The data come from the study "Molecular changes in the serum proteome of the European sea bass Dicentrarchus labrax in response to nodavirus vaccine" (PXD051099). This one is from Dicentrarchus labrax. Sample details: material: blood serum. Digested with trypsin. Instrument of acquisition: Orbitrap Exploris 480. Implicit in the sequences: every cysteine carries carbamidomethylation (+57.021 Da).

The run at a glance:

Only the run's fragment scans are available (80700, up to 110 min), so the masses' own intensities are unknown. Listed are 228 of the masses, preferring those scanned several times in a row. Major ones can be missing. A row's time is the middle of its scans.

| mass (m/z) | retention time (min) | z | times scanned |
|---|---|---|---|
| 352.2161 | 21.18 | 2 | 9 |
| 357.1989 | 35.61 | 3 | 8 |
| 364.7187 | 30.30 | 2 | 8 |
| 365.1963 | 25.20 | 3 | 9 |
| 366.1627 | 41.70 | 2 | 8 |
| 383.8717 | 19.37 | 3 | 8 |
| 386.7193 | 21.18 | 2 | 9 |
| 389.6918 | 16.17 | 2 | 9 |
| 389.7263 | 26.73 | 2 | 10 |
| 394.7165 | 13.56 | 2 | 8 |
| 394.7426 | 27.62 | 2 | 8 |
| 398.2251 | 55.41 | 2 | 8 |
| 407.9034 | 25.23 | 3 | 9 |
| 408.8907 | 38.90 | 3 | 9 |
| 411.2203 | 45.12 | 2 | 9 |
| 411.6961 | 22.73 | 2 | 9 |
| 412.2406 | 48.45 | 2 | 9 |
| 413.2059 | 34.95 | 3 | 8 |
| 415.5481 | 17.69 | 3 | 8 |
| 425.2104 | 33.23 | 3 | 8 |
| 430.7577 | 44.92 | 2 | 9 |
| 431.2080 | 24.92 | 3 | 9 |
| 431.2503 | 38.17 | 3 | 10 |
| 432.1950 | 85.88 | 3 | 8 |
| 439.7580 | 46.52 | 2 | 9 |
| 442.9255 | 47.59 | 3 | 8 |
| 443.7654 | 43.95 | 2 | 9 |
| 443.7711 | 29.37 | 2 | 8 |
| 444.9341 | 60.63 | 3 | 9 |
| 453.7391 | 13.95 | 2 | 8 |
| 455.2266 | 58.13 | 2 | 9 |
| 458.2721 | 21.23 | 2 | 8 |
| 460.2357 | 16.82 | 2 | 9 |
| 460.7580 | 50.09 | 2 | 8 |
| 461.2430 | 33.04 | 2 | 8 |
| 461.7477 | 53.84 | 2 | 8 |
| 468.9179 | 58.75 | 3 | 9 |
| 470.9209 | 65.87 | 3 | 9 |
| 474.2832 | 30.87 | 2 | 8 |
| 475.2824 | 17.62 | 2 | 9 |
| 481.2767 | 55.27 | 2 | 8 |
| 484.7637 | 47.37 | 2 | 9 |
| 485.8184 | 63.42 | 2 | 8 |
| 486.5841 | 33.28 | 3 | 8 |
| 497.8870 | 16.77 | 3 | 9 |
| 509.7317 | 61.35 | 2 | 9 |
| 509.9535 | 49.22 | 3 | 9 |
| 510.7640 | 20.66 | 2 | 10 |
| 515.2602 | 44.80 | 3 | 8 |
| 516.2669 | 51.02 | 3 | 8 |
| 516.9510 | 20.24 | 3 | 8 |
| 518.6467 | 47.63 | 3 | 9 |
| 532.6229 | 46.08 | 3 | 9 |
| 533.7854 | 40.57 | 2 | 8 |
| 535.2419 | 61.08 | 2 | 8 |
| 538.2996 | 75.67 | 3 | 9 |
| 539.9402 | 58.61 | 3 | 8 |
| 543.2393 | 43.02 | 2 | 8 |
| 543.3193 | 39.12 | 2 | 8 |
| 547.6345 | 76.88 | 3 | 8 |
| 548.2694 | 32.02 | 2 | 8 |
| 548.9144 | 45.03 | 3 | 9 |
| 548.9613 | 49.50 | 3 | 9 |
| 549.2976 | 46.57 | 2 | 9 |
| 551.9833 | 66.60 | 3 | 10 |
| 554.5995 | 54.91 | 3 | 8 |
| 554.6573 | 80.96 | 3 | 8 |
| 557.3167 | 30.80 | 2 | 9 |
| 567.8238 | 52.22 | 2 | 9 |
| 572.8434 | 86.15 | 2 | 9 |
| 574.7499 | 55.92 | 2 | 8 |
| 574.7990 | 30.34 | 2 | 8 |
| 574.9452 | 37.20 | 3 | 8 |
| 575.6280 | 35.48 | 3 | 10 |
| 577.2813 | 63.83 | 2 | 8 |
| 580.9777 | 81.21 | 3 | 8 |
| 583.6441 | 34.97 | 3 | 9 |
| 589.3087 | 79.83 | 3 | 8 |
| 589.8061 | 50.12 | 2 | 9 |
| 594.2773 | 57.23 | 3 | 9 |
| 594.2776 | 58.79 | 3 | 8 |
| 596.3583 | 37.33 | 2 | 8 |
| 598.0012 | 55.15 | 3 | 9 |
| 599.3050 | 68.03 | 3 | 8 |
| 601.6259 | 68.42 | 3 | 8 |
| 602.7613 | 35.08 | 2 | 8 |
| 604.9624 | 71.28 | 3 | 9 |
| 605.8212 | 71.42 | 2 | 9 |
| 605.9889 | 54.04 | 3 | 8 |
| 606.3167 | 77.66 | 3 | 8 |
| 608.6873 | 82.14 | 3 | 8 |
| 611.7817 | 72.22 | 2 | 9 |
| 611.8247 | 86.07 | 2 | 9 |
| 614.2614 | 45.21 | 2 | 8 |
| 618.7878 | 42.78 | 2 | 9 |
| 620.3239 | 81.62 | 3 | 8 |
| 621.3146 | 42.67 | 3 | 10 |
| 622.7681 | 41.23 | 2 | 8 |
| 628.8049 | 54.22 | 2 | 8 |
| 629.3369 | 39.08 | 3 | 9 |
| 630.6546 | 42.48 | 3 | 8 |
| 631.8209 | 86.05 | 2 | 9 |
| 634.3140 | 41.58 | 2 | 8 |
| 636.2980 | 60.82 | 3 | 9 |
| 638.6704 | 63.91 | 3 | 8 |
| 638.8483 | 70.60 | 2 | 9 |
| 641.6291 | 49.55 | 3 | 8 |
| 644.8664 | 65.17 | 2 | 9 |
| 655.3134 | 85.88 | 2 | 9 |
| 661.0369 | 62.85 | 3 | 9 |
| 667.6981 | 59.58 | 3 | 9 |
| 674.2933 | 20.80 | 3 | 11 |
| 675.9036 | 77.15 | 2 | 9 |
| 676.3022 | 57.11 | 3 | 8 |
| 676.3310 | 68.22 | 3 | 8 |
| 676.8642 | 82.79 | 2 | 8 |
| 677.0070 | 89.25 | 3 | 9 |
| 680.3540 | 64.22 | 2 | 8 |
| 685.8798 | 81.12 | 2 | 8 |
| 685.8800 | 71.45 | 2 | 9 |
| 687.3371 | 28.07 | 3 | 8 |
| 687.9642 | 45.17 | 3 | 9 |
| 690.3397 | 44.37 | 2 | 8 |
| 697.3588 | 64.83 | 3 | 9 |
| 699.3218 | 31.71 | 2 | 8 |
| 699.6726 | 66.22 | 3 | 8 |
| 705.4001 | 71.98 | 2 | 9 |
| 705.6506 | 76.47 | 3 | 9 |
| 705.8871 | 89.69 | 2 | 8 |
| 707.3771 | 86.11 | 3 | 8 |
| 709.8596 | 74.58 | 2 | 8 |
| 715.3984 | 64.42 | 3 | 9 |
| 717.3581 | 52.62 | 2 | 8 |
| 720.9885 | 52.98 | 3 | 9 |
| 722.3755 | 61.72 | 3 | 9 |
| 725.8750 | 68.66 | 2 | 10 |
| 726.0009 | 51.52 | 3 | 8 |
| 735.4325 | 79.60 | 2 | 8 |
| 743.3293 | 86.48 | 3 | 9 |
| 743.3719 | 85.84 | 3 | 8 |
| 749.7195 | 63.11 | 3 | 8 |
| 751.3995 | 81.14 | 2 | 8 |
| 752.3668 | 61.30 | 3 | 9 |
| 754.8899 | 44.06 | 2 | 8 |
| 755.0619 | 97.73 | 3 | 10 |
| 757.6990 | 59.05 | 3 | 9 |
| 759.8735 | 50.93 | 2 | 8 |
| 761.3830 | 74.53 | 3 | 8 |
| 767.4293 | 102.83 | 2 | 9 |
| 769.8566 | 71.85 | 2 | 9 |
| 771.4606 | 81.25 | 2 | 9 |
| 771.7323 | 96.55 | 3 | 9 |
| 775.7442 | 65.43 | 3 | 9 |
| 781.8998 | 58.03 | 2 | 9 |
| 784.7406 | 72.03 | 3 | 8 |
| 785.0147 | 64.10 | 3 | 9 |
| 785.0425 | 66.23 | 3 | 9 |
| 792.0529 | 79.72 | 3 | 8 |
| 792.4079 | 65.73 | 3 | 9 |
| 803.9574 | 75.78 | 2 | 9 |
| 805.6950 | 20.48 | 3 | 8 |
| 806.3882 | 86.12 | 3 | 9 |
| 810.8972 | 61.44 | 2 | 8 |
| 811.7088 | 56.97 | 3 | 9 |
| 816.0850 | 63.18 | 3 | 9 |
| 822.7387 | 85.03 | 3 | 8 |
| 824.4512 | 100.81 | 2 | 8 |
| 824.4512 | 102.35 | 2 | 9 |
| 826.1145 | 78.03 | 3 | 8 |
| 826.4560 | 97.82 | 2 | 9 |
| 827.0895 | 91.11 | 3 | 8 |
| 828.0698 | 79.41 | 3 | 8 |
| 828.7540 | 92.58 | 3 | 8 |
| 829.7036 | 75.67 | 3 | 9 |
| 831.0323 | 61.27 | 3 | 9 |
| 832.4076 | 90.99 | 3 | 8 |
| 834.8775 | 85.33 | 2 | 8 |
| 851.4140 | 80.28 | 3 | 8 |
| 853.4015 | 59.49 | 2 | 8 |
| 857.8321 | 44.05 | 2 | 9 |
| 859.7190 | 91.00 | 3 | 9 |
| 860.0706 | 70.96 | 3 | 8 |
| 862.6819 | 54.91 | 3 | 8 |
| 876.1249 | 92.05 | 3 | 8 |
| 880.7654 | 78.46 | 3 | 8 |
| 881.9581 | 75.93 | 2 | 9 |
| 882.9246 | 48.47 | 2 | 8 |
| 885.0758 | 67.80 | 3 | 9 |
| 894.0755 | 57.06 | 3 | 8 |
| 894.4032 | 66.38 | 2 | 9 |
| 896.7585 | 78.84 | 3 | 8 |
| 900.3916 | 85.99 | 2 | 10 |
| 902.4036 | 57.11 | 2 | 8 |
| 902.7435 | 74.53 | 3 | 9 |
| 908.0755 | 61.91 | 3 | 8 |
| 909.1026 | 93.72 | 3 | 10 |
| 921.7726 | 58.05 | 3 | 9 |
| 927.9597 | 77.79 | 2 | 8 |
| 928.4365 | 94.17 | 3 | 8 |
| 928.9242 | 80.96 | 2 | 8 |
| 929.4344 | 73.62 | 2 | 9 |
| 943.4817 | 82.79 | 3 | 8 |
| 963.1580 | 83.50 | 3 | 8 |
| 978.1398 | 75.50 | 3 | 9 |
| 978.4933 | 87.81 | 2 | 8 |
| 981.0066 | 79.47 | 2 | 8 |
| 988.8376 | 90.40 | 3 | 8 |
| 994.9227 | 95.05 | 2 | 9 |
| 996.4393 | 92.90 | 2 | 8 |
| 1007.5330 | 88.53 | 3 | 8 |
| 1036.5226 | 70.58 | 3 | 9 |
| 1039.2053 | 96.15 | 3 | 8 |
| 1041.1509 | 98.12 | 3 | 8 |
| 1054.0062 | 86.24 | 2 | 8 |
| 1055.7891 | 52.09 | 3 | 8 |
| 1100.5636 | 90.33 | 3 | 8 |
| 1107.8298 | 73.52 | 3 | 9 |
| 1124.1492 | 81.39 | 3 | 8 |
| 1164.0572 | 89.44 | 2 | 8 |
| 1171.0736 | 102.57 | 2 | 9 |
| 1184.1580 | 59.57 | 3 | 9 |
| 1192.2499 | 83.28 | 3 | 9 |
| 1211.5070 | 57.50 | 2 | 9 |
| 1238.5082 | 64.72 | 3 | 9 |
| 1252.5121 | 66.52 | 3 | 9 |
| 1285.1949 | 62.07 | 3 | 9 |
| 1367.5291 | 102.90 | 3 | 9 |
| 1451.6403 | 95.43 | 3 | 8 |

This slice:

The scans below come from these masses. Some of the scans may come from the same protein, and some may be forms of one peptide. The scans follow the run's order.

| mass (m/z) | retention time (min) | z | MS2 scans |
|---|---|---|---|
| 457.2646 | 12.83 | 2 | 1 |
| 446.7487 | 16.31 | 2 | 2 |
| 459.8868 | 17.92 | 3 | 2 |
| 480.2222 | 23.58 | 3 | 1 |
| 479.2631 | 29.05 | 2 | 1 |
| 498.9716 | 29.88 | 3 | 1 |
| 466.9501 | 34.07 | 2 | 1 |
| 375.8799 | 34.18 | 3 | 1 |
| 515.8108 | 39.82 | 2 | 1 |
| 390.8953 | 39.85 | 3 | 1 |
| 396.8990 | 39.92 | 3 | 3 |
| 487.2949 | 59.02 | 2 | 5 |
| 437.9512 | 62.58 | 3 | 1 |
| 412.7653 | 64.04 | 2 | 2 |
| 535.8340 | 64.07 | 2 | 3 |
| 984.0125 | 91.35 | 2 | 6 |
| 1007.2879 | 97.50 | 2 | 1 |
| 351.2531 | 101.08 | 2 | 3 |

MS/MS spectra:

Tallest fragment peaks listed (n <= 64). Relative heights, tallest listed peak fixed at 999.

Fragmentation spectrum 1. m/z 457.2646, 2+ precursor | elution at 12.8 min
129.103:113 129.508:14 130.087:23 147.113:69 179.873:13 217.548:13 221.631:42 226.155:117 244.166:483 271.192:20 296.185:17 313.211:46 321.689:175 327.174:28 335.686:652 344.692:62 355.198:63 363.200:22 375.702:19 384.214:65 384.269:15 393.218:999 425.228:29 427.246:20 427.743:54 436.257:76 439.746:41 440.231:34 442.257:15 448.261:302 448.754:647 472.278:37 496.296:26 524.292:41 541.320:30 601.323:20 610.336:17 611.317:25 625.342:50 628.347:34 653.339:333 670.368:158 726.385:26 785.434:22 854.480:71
Assignments:
129.103: y1-H2O
130.087: y1-NH3
147.113: y1
226.155: y2-H2O
244.166: y2
296.185: b2-NH3
313.211: b2
327.174: b5-NH3^2
335.686: b5^2
355.198: y3-H2O
375.702: b6-NH3^2
384.214: b6^2
425.228: b3-NH3
442.257: b3
448.261: p-H2O^2
448.754: p-NH3^2
472.278: y4
524.292: b4-NH3
541.320: b4
601.323: y5
653.339: b5-NH3
670.368: b5
Leading candidate: RREVEPK [0.99]
Protein: Apolipoprotein M (A0A8P4K9X0)

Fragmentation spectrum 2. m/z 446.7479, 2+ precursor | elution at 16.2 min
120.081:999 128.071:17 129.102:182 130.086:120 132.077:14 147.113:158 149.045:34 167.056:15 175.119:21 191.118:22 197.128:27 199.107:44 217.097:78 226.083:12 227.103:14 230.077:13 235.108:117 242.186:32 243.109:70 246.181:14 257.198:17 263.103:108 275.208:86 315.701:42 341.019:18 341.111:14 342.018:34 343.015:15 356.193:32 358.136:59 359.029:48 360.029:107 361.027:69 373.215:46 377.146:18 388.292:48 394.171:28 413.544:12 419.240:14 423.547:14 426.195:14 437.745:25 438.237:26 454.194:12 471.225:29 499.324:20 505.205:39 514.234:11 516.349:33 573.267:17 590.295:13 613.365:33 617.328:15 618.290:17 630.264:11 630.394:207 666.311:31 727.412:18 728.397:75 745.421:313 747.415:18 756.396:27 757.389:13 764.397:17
Assignments:
120.081: imm. F
129.102: y1-H2O
130.086: y1-NH3
147.113: y1
230.077: internal-DN
235.108: a2
242.186: internal-LK
243.109: internal-NQ
257.198: y2-H2O
263.103: b2
275.208: y2
315.701: y5^2
356.193: internal-NQL
358.136: internal-DNQ
373.215: y6^2
377.146: b3
388.292: y3
437.745: p-H2O^2
438.237: p-NH3^2
499.324: y4-NH3
505.205: b4
516.349: y4
590.295: a5
613.365: y5-NH3
618.290: b5
630.394: y5
727.412: y6-H2O
728.397: y6-NH3
745.421: y6
Leading candidate: FDNQLKK [0.99]
Protein: Apolipoprotein M (A0A8P4K9X0)

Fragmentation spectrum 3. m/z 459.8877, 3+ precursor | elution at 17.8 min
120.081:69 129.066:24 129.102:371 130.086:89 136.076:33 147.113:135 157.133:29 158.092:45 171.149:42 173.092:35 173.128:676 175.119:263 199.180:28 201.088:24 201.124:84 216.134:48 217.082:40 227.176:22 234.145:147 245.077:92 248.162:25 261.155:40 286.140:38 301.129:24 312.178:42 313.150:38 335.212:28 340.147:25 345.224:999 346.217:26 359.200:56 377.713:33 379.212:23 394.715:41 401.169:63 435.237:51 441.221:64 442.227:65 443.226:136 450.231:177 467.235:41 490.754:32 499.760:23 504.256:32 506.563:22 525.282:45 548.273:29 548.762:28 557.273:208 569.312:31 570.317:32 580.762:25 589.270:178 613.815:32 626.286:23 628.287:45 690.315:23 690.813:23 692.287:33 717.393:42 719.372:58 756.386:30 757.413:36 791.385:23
Assignments:
129.102: y1-H2O
130.086: y1-NH3
147.113: y1
173.128: a2
201.124: b2
261.155: y2
435.237: y7-CH4SO^2
467.235: y7^2
557.273: y9-CH4SO^2
580.762: y9-NH3^2
589.270: y9^2
628.287: y5-CH4SO
692.287: y5
756.386: y6-CH4SO
Leading candidate: SLDELKM[Oxidation]M[Oxidation]HNK [0.99]
Protein: Lumican (A0A8C4ISM2)

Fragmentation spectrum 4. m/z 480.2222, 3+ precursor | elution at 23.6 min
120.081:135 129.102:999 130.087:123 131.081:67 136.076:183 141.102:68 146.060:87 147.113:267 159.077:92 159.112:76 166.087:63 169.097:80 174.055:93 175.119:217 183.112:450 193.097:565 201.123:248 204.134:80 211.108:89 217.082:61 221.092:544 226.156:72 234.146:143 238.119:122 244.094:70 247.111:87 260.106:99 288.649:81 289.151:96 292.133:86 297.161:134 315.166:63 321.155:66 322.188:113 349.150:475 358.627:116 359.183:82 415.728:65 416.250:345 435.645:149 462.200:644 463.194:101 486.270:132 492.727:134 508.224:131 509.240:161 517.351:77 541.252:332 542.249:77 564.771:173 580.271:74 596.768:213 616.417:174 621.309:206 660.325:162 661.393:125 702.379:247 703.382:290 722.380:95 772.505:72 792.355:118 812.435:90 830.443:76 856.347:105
Assignments:
120.081: imm. F
175.119: y1
201.123: a2
211.108: b2-H2O
322.188: y2
492.727: y7^2
541.252: y8^2
580.271: y4
596.768: y9-H2O^2
792.355: y6-CH4SO
856.347: y6
Leading candidate: EVEPKEM[Oxidation]EEFR [0.99]
Protein: Apolipoprotein M (A0A8P4K9X0)

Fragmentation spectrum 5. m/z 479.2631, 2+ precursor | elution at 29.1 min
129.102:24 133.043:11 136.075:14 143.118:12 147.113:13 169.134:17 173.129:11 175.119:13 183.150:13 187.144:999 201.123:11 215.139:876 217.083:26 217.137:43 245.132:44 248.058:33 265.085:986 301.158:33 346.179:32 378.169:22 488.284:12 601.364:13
Assignments:
129.102: y1-H2O
133.043: a1
147.113: y1
201.123: y2-NH3
488.284: y5
601.364: y6
Leading candidate: CPVLGNVAK [0.90]
Protein: complement subcomponent C1r (A0A8C4F8J9)

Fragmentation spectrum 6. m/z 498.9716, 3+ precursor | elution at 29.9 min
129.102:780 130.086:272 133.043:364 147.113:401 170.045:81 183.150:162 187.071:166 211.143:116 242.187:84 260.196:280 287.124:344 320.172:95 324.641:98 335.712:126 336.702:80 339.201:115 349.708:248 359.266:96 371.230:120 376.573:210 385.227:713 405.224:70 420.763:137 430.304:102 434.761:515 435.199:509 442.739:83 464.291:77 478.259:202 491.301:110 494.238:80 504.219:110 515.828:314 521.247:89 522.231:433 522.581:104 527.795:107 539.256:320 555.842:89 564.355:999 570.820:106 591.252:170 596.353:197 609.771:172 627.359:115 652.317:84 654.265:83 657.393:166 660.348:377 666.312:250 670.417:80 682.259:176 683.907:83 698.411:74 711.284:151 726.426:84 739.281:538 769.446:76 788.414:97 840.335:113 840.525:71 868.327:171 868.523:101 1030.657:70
Assignments:
129.102: y1-H2O
130.086: y1-NH3
147.113: y1
242.187: b2
260.196: y2
335.712: b6^2
570.820: y10^2
627.359: y11^2
670.417: b6
683.907: y12^2
726.426: y6
Leading candidate: KLLSLDVSHNKLK [0.90]
Protein: Lumican (A0A8C4ISM2)

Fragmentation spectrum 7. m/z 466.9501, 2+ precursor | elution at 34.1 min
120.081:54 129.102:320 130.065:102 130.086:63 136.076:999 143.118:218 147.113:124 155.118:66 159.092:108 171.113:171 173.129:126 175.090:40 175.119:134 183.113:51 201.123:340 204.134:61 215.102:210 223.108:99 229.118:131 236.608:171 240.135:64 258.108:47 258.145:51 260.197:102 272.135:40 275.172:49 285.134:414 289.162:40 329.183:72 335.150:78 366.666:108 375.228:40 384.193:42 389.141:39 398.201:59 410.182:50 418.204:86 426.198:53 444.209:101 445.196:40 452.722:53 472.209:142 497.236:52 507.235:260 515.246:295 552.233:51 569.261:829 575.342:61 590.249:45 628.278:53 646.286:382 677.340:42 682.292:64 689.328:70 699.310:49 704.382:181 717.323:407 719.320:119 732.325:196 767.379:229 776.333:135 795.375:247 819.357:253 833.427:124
Assignments: none
Leading candidate: no reliable match

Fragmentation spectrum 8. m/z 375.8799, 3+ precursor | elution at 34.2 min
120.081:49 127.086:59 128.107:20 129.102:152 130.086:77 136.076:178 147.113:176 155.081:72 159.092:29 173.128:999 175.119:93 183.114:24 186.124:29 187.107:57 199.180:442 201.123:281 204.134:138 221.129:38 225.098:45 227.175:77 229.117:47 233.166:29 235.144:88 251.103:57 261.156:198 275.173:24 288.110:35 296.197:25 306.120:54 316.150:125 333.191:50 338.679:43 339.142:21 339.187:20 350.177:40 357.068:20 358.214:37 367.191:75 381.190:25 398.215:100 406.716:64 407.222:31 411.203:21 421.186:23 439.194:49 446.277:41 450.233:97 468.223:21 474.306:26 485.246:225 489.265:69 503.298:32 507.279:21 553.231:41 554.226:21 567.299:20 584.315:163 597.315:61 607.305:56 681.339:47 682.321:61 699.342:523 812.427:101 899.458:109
Assignments:
129.102: y1-H2O
130.086: y1-NH3
147.113: y1
173.128: internal-LS-CO
183.114: internal-LS-H2O
187.107: internal-VS
199.180: a2
201.123: internal-LS
225.098: internal-SH
227.175: b2
229.117: internal-LD
261.156: y2
296.197: b3-H2O
316.150: internal-SLD
339.142: internal-SHN
350.177: y6^2
381.190: y3-NH3
398.215: y3
406.716: y7^2
439.194: internal-DVSH
450.233: y8^2
468.223: y4-NH3
485.246: y4
584.315: y5
682.321: y6-NH3
699.342: y6
812.427: y7
899.458: y8
Leading candidate: LLSLDVSHNK [0.99]
Protein: Lumican (A0A8C4ISM2)

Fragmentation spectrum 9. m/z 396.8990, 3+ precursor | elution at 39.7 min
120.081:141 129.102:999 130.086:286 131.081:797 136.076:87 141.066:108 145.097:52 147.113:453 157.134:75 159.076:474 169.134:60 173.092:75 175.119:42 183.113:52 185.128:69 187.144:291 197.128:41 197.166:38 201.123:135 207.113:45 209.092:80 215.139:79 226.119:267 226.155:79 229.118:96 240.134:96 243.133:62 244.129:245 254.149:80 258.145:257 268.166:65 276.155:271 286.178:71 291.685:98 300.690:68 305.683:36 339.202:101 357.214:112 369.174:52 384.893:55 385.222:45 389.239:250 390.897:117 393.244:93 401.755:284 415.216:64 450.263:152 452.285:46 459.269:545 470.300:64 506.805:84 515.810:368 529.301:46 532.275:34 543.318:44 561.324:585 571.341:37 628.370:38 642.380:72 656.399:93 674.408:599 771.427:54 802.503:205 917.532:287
Assignments:
129.102: y1-H2O
130.086: y1-NH3
131.081: a2
141.066: b2-H2O
145.097: internal-TA-CO
147.113: y1
157.134: internal-AL-CO
159.076: b2
173.092: internal-TA
185.128: internal-AL
187.144: internal-TI-CO
197.128: internal-TI-H2O
201.123: internal-ID-CO
215.139: internal-TI
229.118: internal-ID
243.133: internal-LE
244.129: internal-DK
254.149: b3-H2O
258.145: b5^2
268.166: internal-LTA-H2O
276.155: y2
286.178: internal-LTA
305.683: b6-H2O^2
357.214: internal-IDK
369.174: b4-H2O
389.239: y3
390.897: p-H2O^3
393.244: y7-NH3^2
401.755: y7^2
415.216: internal-TALE
450.263: y8-H2O^2
459.269: y8^2
470.300: internal-IDKL
506.805: y9-H2O^2
515.810: y9^2
543.318: y5-H2O
561.324: y5
628.370: b6
656.399: y6-H2O
674.408: y6
802.503: y7
917.532: y8
Leading candidate: GTIDKLTALEK [0.99]
Protein: Lumican (A0A8C4ISM2)

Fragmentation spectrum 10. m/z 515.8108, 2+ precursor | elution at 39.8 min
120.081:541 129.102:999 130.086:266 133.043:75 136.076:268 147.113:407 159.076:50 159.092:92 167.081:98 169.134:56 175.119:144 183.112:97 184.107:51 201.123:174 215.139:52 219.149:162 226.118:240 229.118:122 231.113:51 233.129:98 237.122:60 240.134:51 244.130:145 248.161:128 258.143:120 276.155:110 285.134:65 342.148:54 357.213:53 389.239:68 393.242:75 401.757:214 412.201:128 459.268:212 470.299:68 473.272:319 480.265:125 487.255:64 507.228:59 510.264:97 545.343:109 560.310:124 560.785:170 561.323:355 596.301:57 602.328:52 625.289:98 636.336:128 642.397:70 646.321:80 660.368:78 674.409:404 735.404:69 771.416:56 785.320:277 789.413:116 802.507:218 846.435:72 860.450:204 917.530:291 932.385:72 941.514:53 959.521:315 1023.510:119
Relative to scan 9, the neutral mass is about 158.07 Da lighter. Recurring here: scan 9's y2, y3, y5, y6, y7, y7^2, y8 and y8^2. Moved by the same mass: that scan's b6 to 470.299 (b4 here).
Assignments:
129.102: y1-H2O
130.086: y1-NH3
147.113: y1
201.123: a2
229.118: b2
258.143: y2-H2O
276.155: y2
357.213: b3
389.239: y3
393.242: y7-NH3^2
401.757: y7^2
459.268: y8^2
470.299: b4
561.323: y5
674.409: y6
802.507: y7
917.530: y8
Leading candidate: IDKLTALEK [0.99]
Protein: Lumican (A0A8C4ISM2)

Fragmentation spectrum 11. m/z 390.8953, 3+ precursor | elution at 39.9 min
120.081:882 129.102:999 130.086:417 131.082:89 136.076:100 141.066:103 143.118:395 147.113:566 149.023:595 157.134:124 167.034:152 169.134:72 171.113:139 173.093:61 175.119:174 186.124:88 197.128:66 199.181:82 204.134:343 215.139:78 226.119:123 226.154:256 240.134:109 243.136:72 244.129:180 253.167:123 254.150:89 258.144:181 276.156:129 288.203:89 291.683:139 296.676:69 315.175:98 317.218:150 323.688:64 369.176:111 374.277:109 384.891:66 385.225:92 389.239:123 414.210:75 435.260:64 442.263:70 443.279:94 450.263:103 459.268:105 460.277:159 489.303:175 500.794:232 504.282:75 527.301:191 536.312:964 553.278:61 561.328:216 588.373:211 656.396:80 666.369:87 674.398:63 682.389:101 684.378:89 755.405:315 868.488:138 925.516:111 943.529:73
Assignments:
129.102: y1-H2O
130.086: y1-NH3
141.066: b2
147.113: y1
226.154: a3
240.134: b5-H2O^2
254.150: b3
258.144: y2-H2O
276.156: y2
296.676: b6-H2O^2
369.176: b4
384.891: p-H2O^3
385.225: p-H2O^3+i
389.239: y3
442.263: y4-H2O
450.263: y8-H2O^2
459.268: y8^2
460.277: y4
561.328: y5
656.396: y6-H2O
Leading candidate: GT[Dehydrated]IDKLTALEK [0.50]; or GTID[Dehydrated]KLTALEK [0.40]
Localization is not certain.
Protein: Lumican (A0A8C4ISM2)

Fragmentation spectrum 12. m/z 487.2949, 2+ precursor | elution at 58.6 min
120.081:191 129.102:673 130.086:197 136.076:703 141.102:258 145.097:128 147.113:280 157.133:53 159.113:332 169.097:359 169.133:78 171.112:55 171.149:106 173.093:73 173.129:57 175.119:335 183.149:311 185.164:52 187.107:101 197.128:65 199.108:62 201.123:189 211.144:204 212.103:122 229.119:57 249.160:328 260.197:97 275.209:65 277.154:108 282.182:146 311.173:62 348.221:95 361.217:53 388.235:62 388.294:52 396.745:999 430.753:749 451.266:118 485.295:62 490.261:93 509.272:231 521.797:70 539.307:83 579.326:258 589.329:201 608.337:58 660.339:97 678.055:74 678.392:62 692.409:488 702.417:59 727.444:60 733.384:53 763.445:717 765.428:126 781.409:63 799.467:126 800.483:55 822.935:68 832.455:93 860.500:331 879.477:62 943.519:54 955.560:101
Assignments:
136.076: imm. Y
175.119: y1
183.149: a2
211.144: b2
282.182: b3
430.753: y7^2
451.266: y3
579.326: y4
692.409: y5
763.445: y6
799.467: b7
860.500: y7
Leading candidate: LPALQYLR [0.99]
Protein: Lumican (A0A8C4ISM2)

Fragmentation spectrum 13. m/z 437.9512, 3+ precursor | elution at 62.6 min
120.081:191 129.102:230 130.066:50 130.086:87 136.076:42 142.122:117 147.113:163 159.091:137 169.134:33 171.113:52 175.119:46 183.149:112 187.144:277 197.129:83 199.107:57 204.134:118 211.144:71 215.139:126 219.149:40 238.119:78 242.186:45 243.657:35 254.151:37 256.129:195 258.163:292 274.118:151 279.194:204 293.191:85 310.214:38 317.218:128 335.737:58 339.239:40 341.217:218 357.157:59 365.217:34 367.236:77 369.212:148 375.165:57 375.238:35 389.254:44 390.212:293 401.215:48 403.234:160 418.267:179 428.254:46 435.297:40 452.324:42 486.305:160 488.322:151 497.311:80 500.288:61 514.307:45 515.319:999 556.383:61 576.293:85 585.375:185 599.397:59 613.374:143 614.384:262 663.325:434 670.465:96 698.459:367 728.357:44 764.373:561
Assignments:
120.081: imm. F
129.102: y1-H2O
130.086: y1-NH3
147.113: y1
238.119: internal-PTG-H2O
242.186: b2
256.129: internal-PTG
258.163: y5^2
293.191: b5^2
310.214: internal-VPI
317.218: y3
341.217: b6-NH3^2
369.212: internal-PTGI
375.238: internal-KFV
389.254: b3
418.267: y4
488.322: b4
497.311: y5-H2O
515.319: y5
585.375: b5
614.384: y6
670.465: a6
698.459: b6
Leading candidate: LKFVPIVPTGIK [0.99]
Protein: Lumican (A0A8C4ISM2)

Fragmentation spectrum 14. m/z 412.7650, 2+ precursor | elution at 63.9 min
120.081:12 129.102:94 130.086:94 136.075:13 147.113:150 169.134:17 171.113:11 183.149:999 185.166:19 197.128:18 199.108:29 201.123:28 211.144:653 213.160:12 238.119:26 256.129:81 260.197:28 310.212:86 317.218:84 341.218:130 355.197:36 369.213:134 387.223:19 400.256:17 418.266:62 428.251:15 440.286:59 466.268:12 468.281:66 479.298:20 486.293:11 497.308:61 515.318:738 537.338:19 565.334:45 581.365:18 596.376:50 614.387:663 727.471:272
Against scan 13, this peptide measures about 487.32 Da lighter. The peaks in common include that scan's y1, y3, y4, y5 and y6. Moved by the same mass: that scan's b6 to 211.144 (b2 here).
Assignments:
129.102: y1-H2O
130.086: y1-NH3
147.113: y1
169.134: internal-VP-CO
171.113: internal-GI
183.149: a2
185.166: internal-IV-CO
197.128: internal-VP
199.108: internal-PT
201.123: y4-NH3^2
211.144: b2
213.160: internal-IV
238.119: internal-PTG-H2O
256.129: internal-PTG
260.197: y2
310.212: b3
317.218: y3
355.197: internal-VPTG
369.213: internal-PTGI
400.256: y4-H2O
418.266: y4
497.308: y5-H2O
515.318: y5
537.338: a6
565.334: b6
596.376: y6-H2O
614.387: y6
727.471: y7
Leading candidate: PIVPTGIK [0.99]
Protein: Lumican (A0A8C4ISM2)

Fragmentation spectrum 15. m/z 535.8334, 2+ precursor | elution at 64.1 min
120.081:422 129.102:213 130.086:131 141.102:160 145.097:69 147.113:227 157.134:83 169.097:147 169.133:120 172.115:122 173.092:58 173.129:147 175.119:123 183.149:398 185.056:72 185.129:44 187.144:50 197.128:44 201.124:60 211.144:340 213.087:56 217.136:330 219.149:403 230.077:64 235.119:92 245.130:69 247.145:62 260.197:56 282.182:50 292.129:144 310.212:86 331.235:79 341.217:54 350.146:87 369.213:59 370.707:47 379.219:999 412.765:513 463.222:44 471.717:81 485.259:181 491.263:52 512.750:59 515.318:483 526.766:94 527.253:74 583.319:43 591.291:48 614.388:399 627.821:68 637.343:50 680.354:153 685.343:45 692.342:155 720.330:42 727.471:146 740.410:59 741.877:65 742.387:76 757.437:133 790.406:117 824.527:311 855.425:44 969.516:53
Compared with scan 13, the neutral mass is about 241.18 Da lighter. Shared peaks include scan 13's y1, y5 and y6. Shifted by that mass: that scan's b4 to 247.145 (b2 here).
Assignments:
120.081: imm. F
129.102: y1-H2O
130.086: y1-NH3
147.113: y1
219.149: a2
247.145: b2
260.197: y2
310.212: internal-VPI
369.213: internal-PTGI
412.765: y8^2
515.318: y5
614.388: y6
727.471: y7
824.527: y8
Leading candidate: FVPIVPTGIK [0.99]
Protein: Lumican (A0A8C4ISM2)

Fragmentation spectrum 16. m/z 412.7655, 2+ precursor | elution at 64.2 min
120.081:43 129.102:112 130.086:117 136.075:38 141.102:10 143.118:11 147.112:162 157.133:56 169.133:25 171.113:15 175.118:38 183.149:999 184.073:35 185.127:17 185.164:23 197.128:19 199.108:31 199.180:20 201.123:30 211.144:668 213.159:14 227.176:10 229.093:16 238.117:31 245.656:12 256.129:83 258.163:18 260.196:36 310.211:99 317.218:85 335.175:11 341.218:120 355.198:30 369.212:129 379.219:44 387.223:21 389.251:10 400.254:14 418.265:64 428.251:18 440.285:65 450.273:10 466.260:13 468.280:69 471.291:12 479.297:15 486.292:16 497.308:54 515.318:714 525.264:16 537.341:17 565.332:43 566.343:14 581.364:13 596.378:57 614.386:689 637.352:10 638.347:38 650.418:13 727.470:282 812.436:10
The same precursor as scan 14 and at about the same time. The peaks in common include scan 14's b6, y1, y2, y3, y4, y5, y6 and y7.
Assignments:
129.102: y1-H2O
130.086: y1-NH3
143.118: internal-GI-CO
147.112: y1
169.133: internal-VP-CO
171.113: internal-GI
183.149: a2
185.164: internal-IV-CO
197.128: internal-VP
199.108: internal-PT
201.123: y4-NH3^2
211.144: b2
213.159: internal-IV
238.117: internal-PTG-H2O
256.129: internal-PTG
258.163: y5^2
260.196: y2
310.211: b3
317.218: y3
355.198: internal-VPTG
369.212: internal-PTGI
389.251: b4-H2O
400.254: y4-H2O
418.265: y4
497.308: y5-H2O
515.318: y5
537.341: a6
565.332: b6
596.378: y6-H2O
614.386: y6
727.470: y7
Leading candidate: PIVPTGIK [0.99]
Protein: Lumican (A0A8C4ISM2)

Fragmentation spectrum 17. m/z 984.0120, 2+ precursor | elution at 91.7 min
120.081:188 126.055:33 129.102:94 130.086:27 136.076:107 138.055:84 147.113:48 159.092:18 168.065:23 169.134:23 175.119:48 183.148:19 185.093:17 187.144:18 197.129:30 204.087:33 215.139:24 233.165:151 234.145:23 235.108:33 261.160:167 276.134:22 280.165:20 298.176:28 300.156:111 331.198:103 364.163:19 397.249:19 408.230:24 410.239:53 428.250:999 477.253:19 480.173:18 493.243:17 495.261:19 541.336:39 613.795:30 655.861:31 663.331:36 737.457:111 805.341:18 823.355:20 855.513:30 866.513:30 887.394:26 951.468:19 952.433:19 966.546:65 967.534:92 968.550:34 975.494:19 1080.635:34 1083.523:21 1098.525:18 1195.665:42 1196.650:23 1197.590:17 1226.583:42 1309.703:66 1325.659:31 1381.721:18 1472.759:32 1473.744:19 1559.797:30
Assignments:
120.081: imm. F
129.102: y1-H2O
130.086: y1-NH3
136.076: imm. Y
147.113: y1
169.134: internal-PV-CO
185.093: internal-PS
187.144: internal-LT-CO
197.129: internal-PV
215.139: internal-LT
233.165: a2
234.145: y2
235.108: internal-FS
261.160: b2
331.198: y3
408.230: b3
410.239: y4-H2O
428.250: y4
477.253: b4-H2O
480.173: internal-SYND
495.261: b4
541.336: y5
737.457: y7
887.394: b7
975.494: p-NH3^2
1080.635: y10
1083.523: b9-H2O
1195.665: y11
1309.703: y12
1472.759: y13
1559.797: y14
Leading candidate: LFFSYNDLTEPVIPPSK [0.99]
Protein: Lumican (A0A8C4ISM2)

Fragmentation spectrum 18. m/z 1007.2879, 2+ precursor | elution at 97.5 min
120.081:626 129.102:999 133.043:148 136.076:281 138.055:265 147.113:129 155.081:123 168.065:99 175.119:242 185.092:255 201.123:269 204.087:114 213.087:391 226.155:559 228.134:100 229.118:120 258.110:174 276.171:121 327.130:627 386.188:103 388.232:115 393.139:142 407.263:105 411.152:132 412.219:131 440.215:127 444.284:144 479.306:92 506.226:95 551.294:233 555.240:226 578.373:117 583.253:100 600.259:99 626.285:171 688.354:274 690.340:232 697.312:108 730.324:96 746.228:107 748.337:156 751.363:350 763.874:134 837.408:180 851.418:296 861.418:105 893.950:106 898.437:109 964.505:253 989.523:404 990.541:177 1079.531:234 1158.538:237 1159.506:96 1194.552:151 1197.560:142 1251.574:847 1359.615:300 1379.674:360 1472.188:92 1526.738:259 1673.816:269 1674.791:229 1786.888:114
Assignments: none
Leading candidate: not identified

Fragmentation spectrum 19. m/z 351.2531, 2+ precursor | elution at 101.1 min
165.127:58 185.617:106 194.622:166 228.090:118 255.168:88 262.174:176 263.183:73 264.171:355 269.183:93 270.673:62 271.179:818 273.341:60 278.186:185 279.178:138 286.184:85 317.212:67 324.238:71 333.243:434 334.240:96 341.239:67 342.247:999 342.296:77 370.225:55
Assignments: none
Leading candidate: none found

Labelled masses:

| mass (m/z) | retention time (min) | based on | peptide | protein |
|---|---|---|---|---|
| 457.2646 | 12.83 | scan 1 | RREVEPK | Apolipoprotein M (A0A8P4K9X0) |
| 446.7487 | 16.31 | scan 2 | FDNQLKK | Apolipoprotein M (A0A8P4K9X0) |
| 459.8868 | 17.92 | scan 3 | SLDELKM[Oxidation]M[Oxidation]HNK | Lumican (A0A8C4ISM2) |
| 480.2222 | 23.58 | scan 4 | EVEPKEM[Oxidation]EEFR | Apolipoprotein M (A0A8P4K9X0) |
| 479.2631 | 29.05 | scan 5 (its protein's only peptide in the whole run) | CPVLGNVAK | complement subcomponent C1r (A0A8C4F8J9) (rests on one peptide) |
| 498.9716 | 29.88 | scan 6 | KLLSLDVSHNKLK | Lumican (A0A8C4ISM2) |
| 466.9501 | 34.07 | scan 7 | unlabelled | - |
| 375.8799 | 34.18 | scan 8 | LLSLDVSHNK | Lumican (A0A8C4ISM2) |
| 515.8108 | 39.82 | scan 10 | IDKLTALEK | Lumican (A0A8C4ISM2) |
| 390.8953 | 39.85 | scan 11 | GT[Dehydrated]IDKLTALEK (site uncertain) | Lumican (A0A8C4ISM2) |
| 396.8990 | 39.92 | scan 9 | GTIDKLTALEK | Lumican (A0A8C4ISM2) |
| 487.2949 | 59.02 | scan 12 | LPALQYLR | Lumican (A0A8C4ISM2) |
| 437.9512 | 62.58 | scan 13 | LKFVPIVPTGIK | Lumican (A0A8C4ISM2) |
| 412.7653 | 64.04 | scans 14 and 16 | PIVPTGIK | Lumican (A0A8C4ISM2) |
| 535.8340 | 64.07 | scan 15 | FVPIVPTGIK | Lumican (A0A8C4ISM2) |
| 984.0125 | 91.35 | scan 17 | LFFSYNDLTEPVIPPSK | Lumican (A0A8C4ISM2) |
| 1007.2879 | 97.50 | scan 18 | unlabelled | - |
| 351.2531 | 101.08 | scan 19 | unlabelled | - |

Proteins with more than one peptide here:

- Scans 1, 2 and 4: 3 peptides of Apolipoprotein M (A0A8P4K9X0). These scans cover residues 134-140 and 150-162 of its 200 residues.
- Scans 3, 6, 8, 9, 10, 11, 12, 13, 14, 15, 16 and 17: 10 peptides of Lumican (A0A8C4ISM2). These scans cover residues 59-70, 112-150, 189-201 and 232-239 of its 342 residues.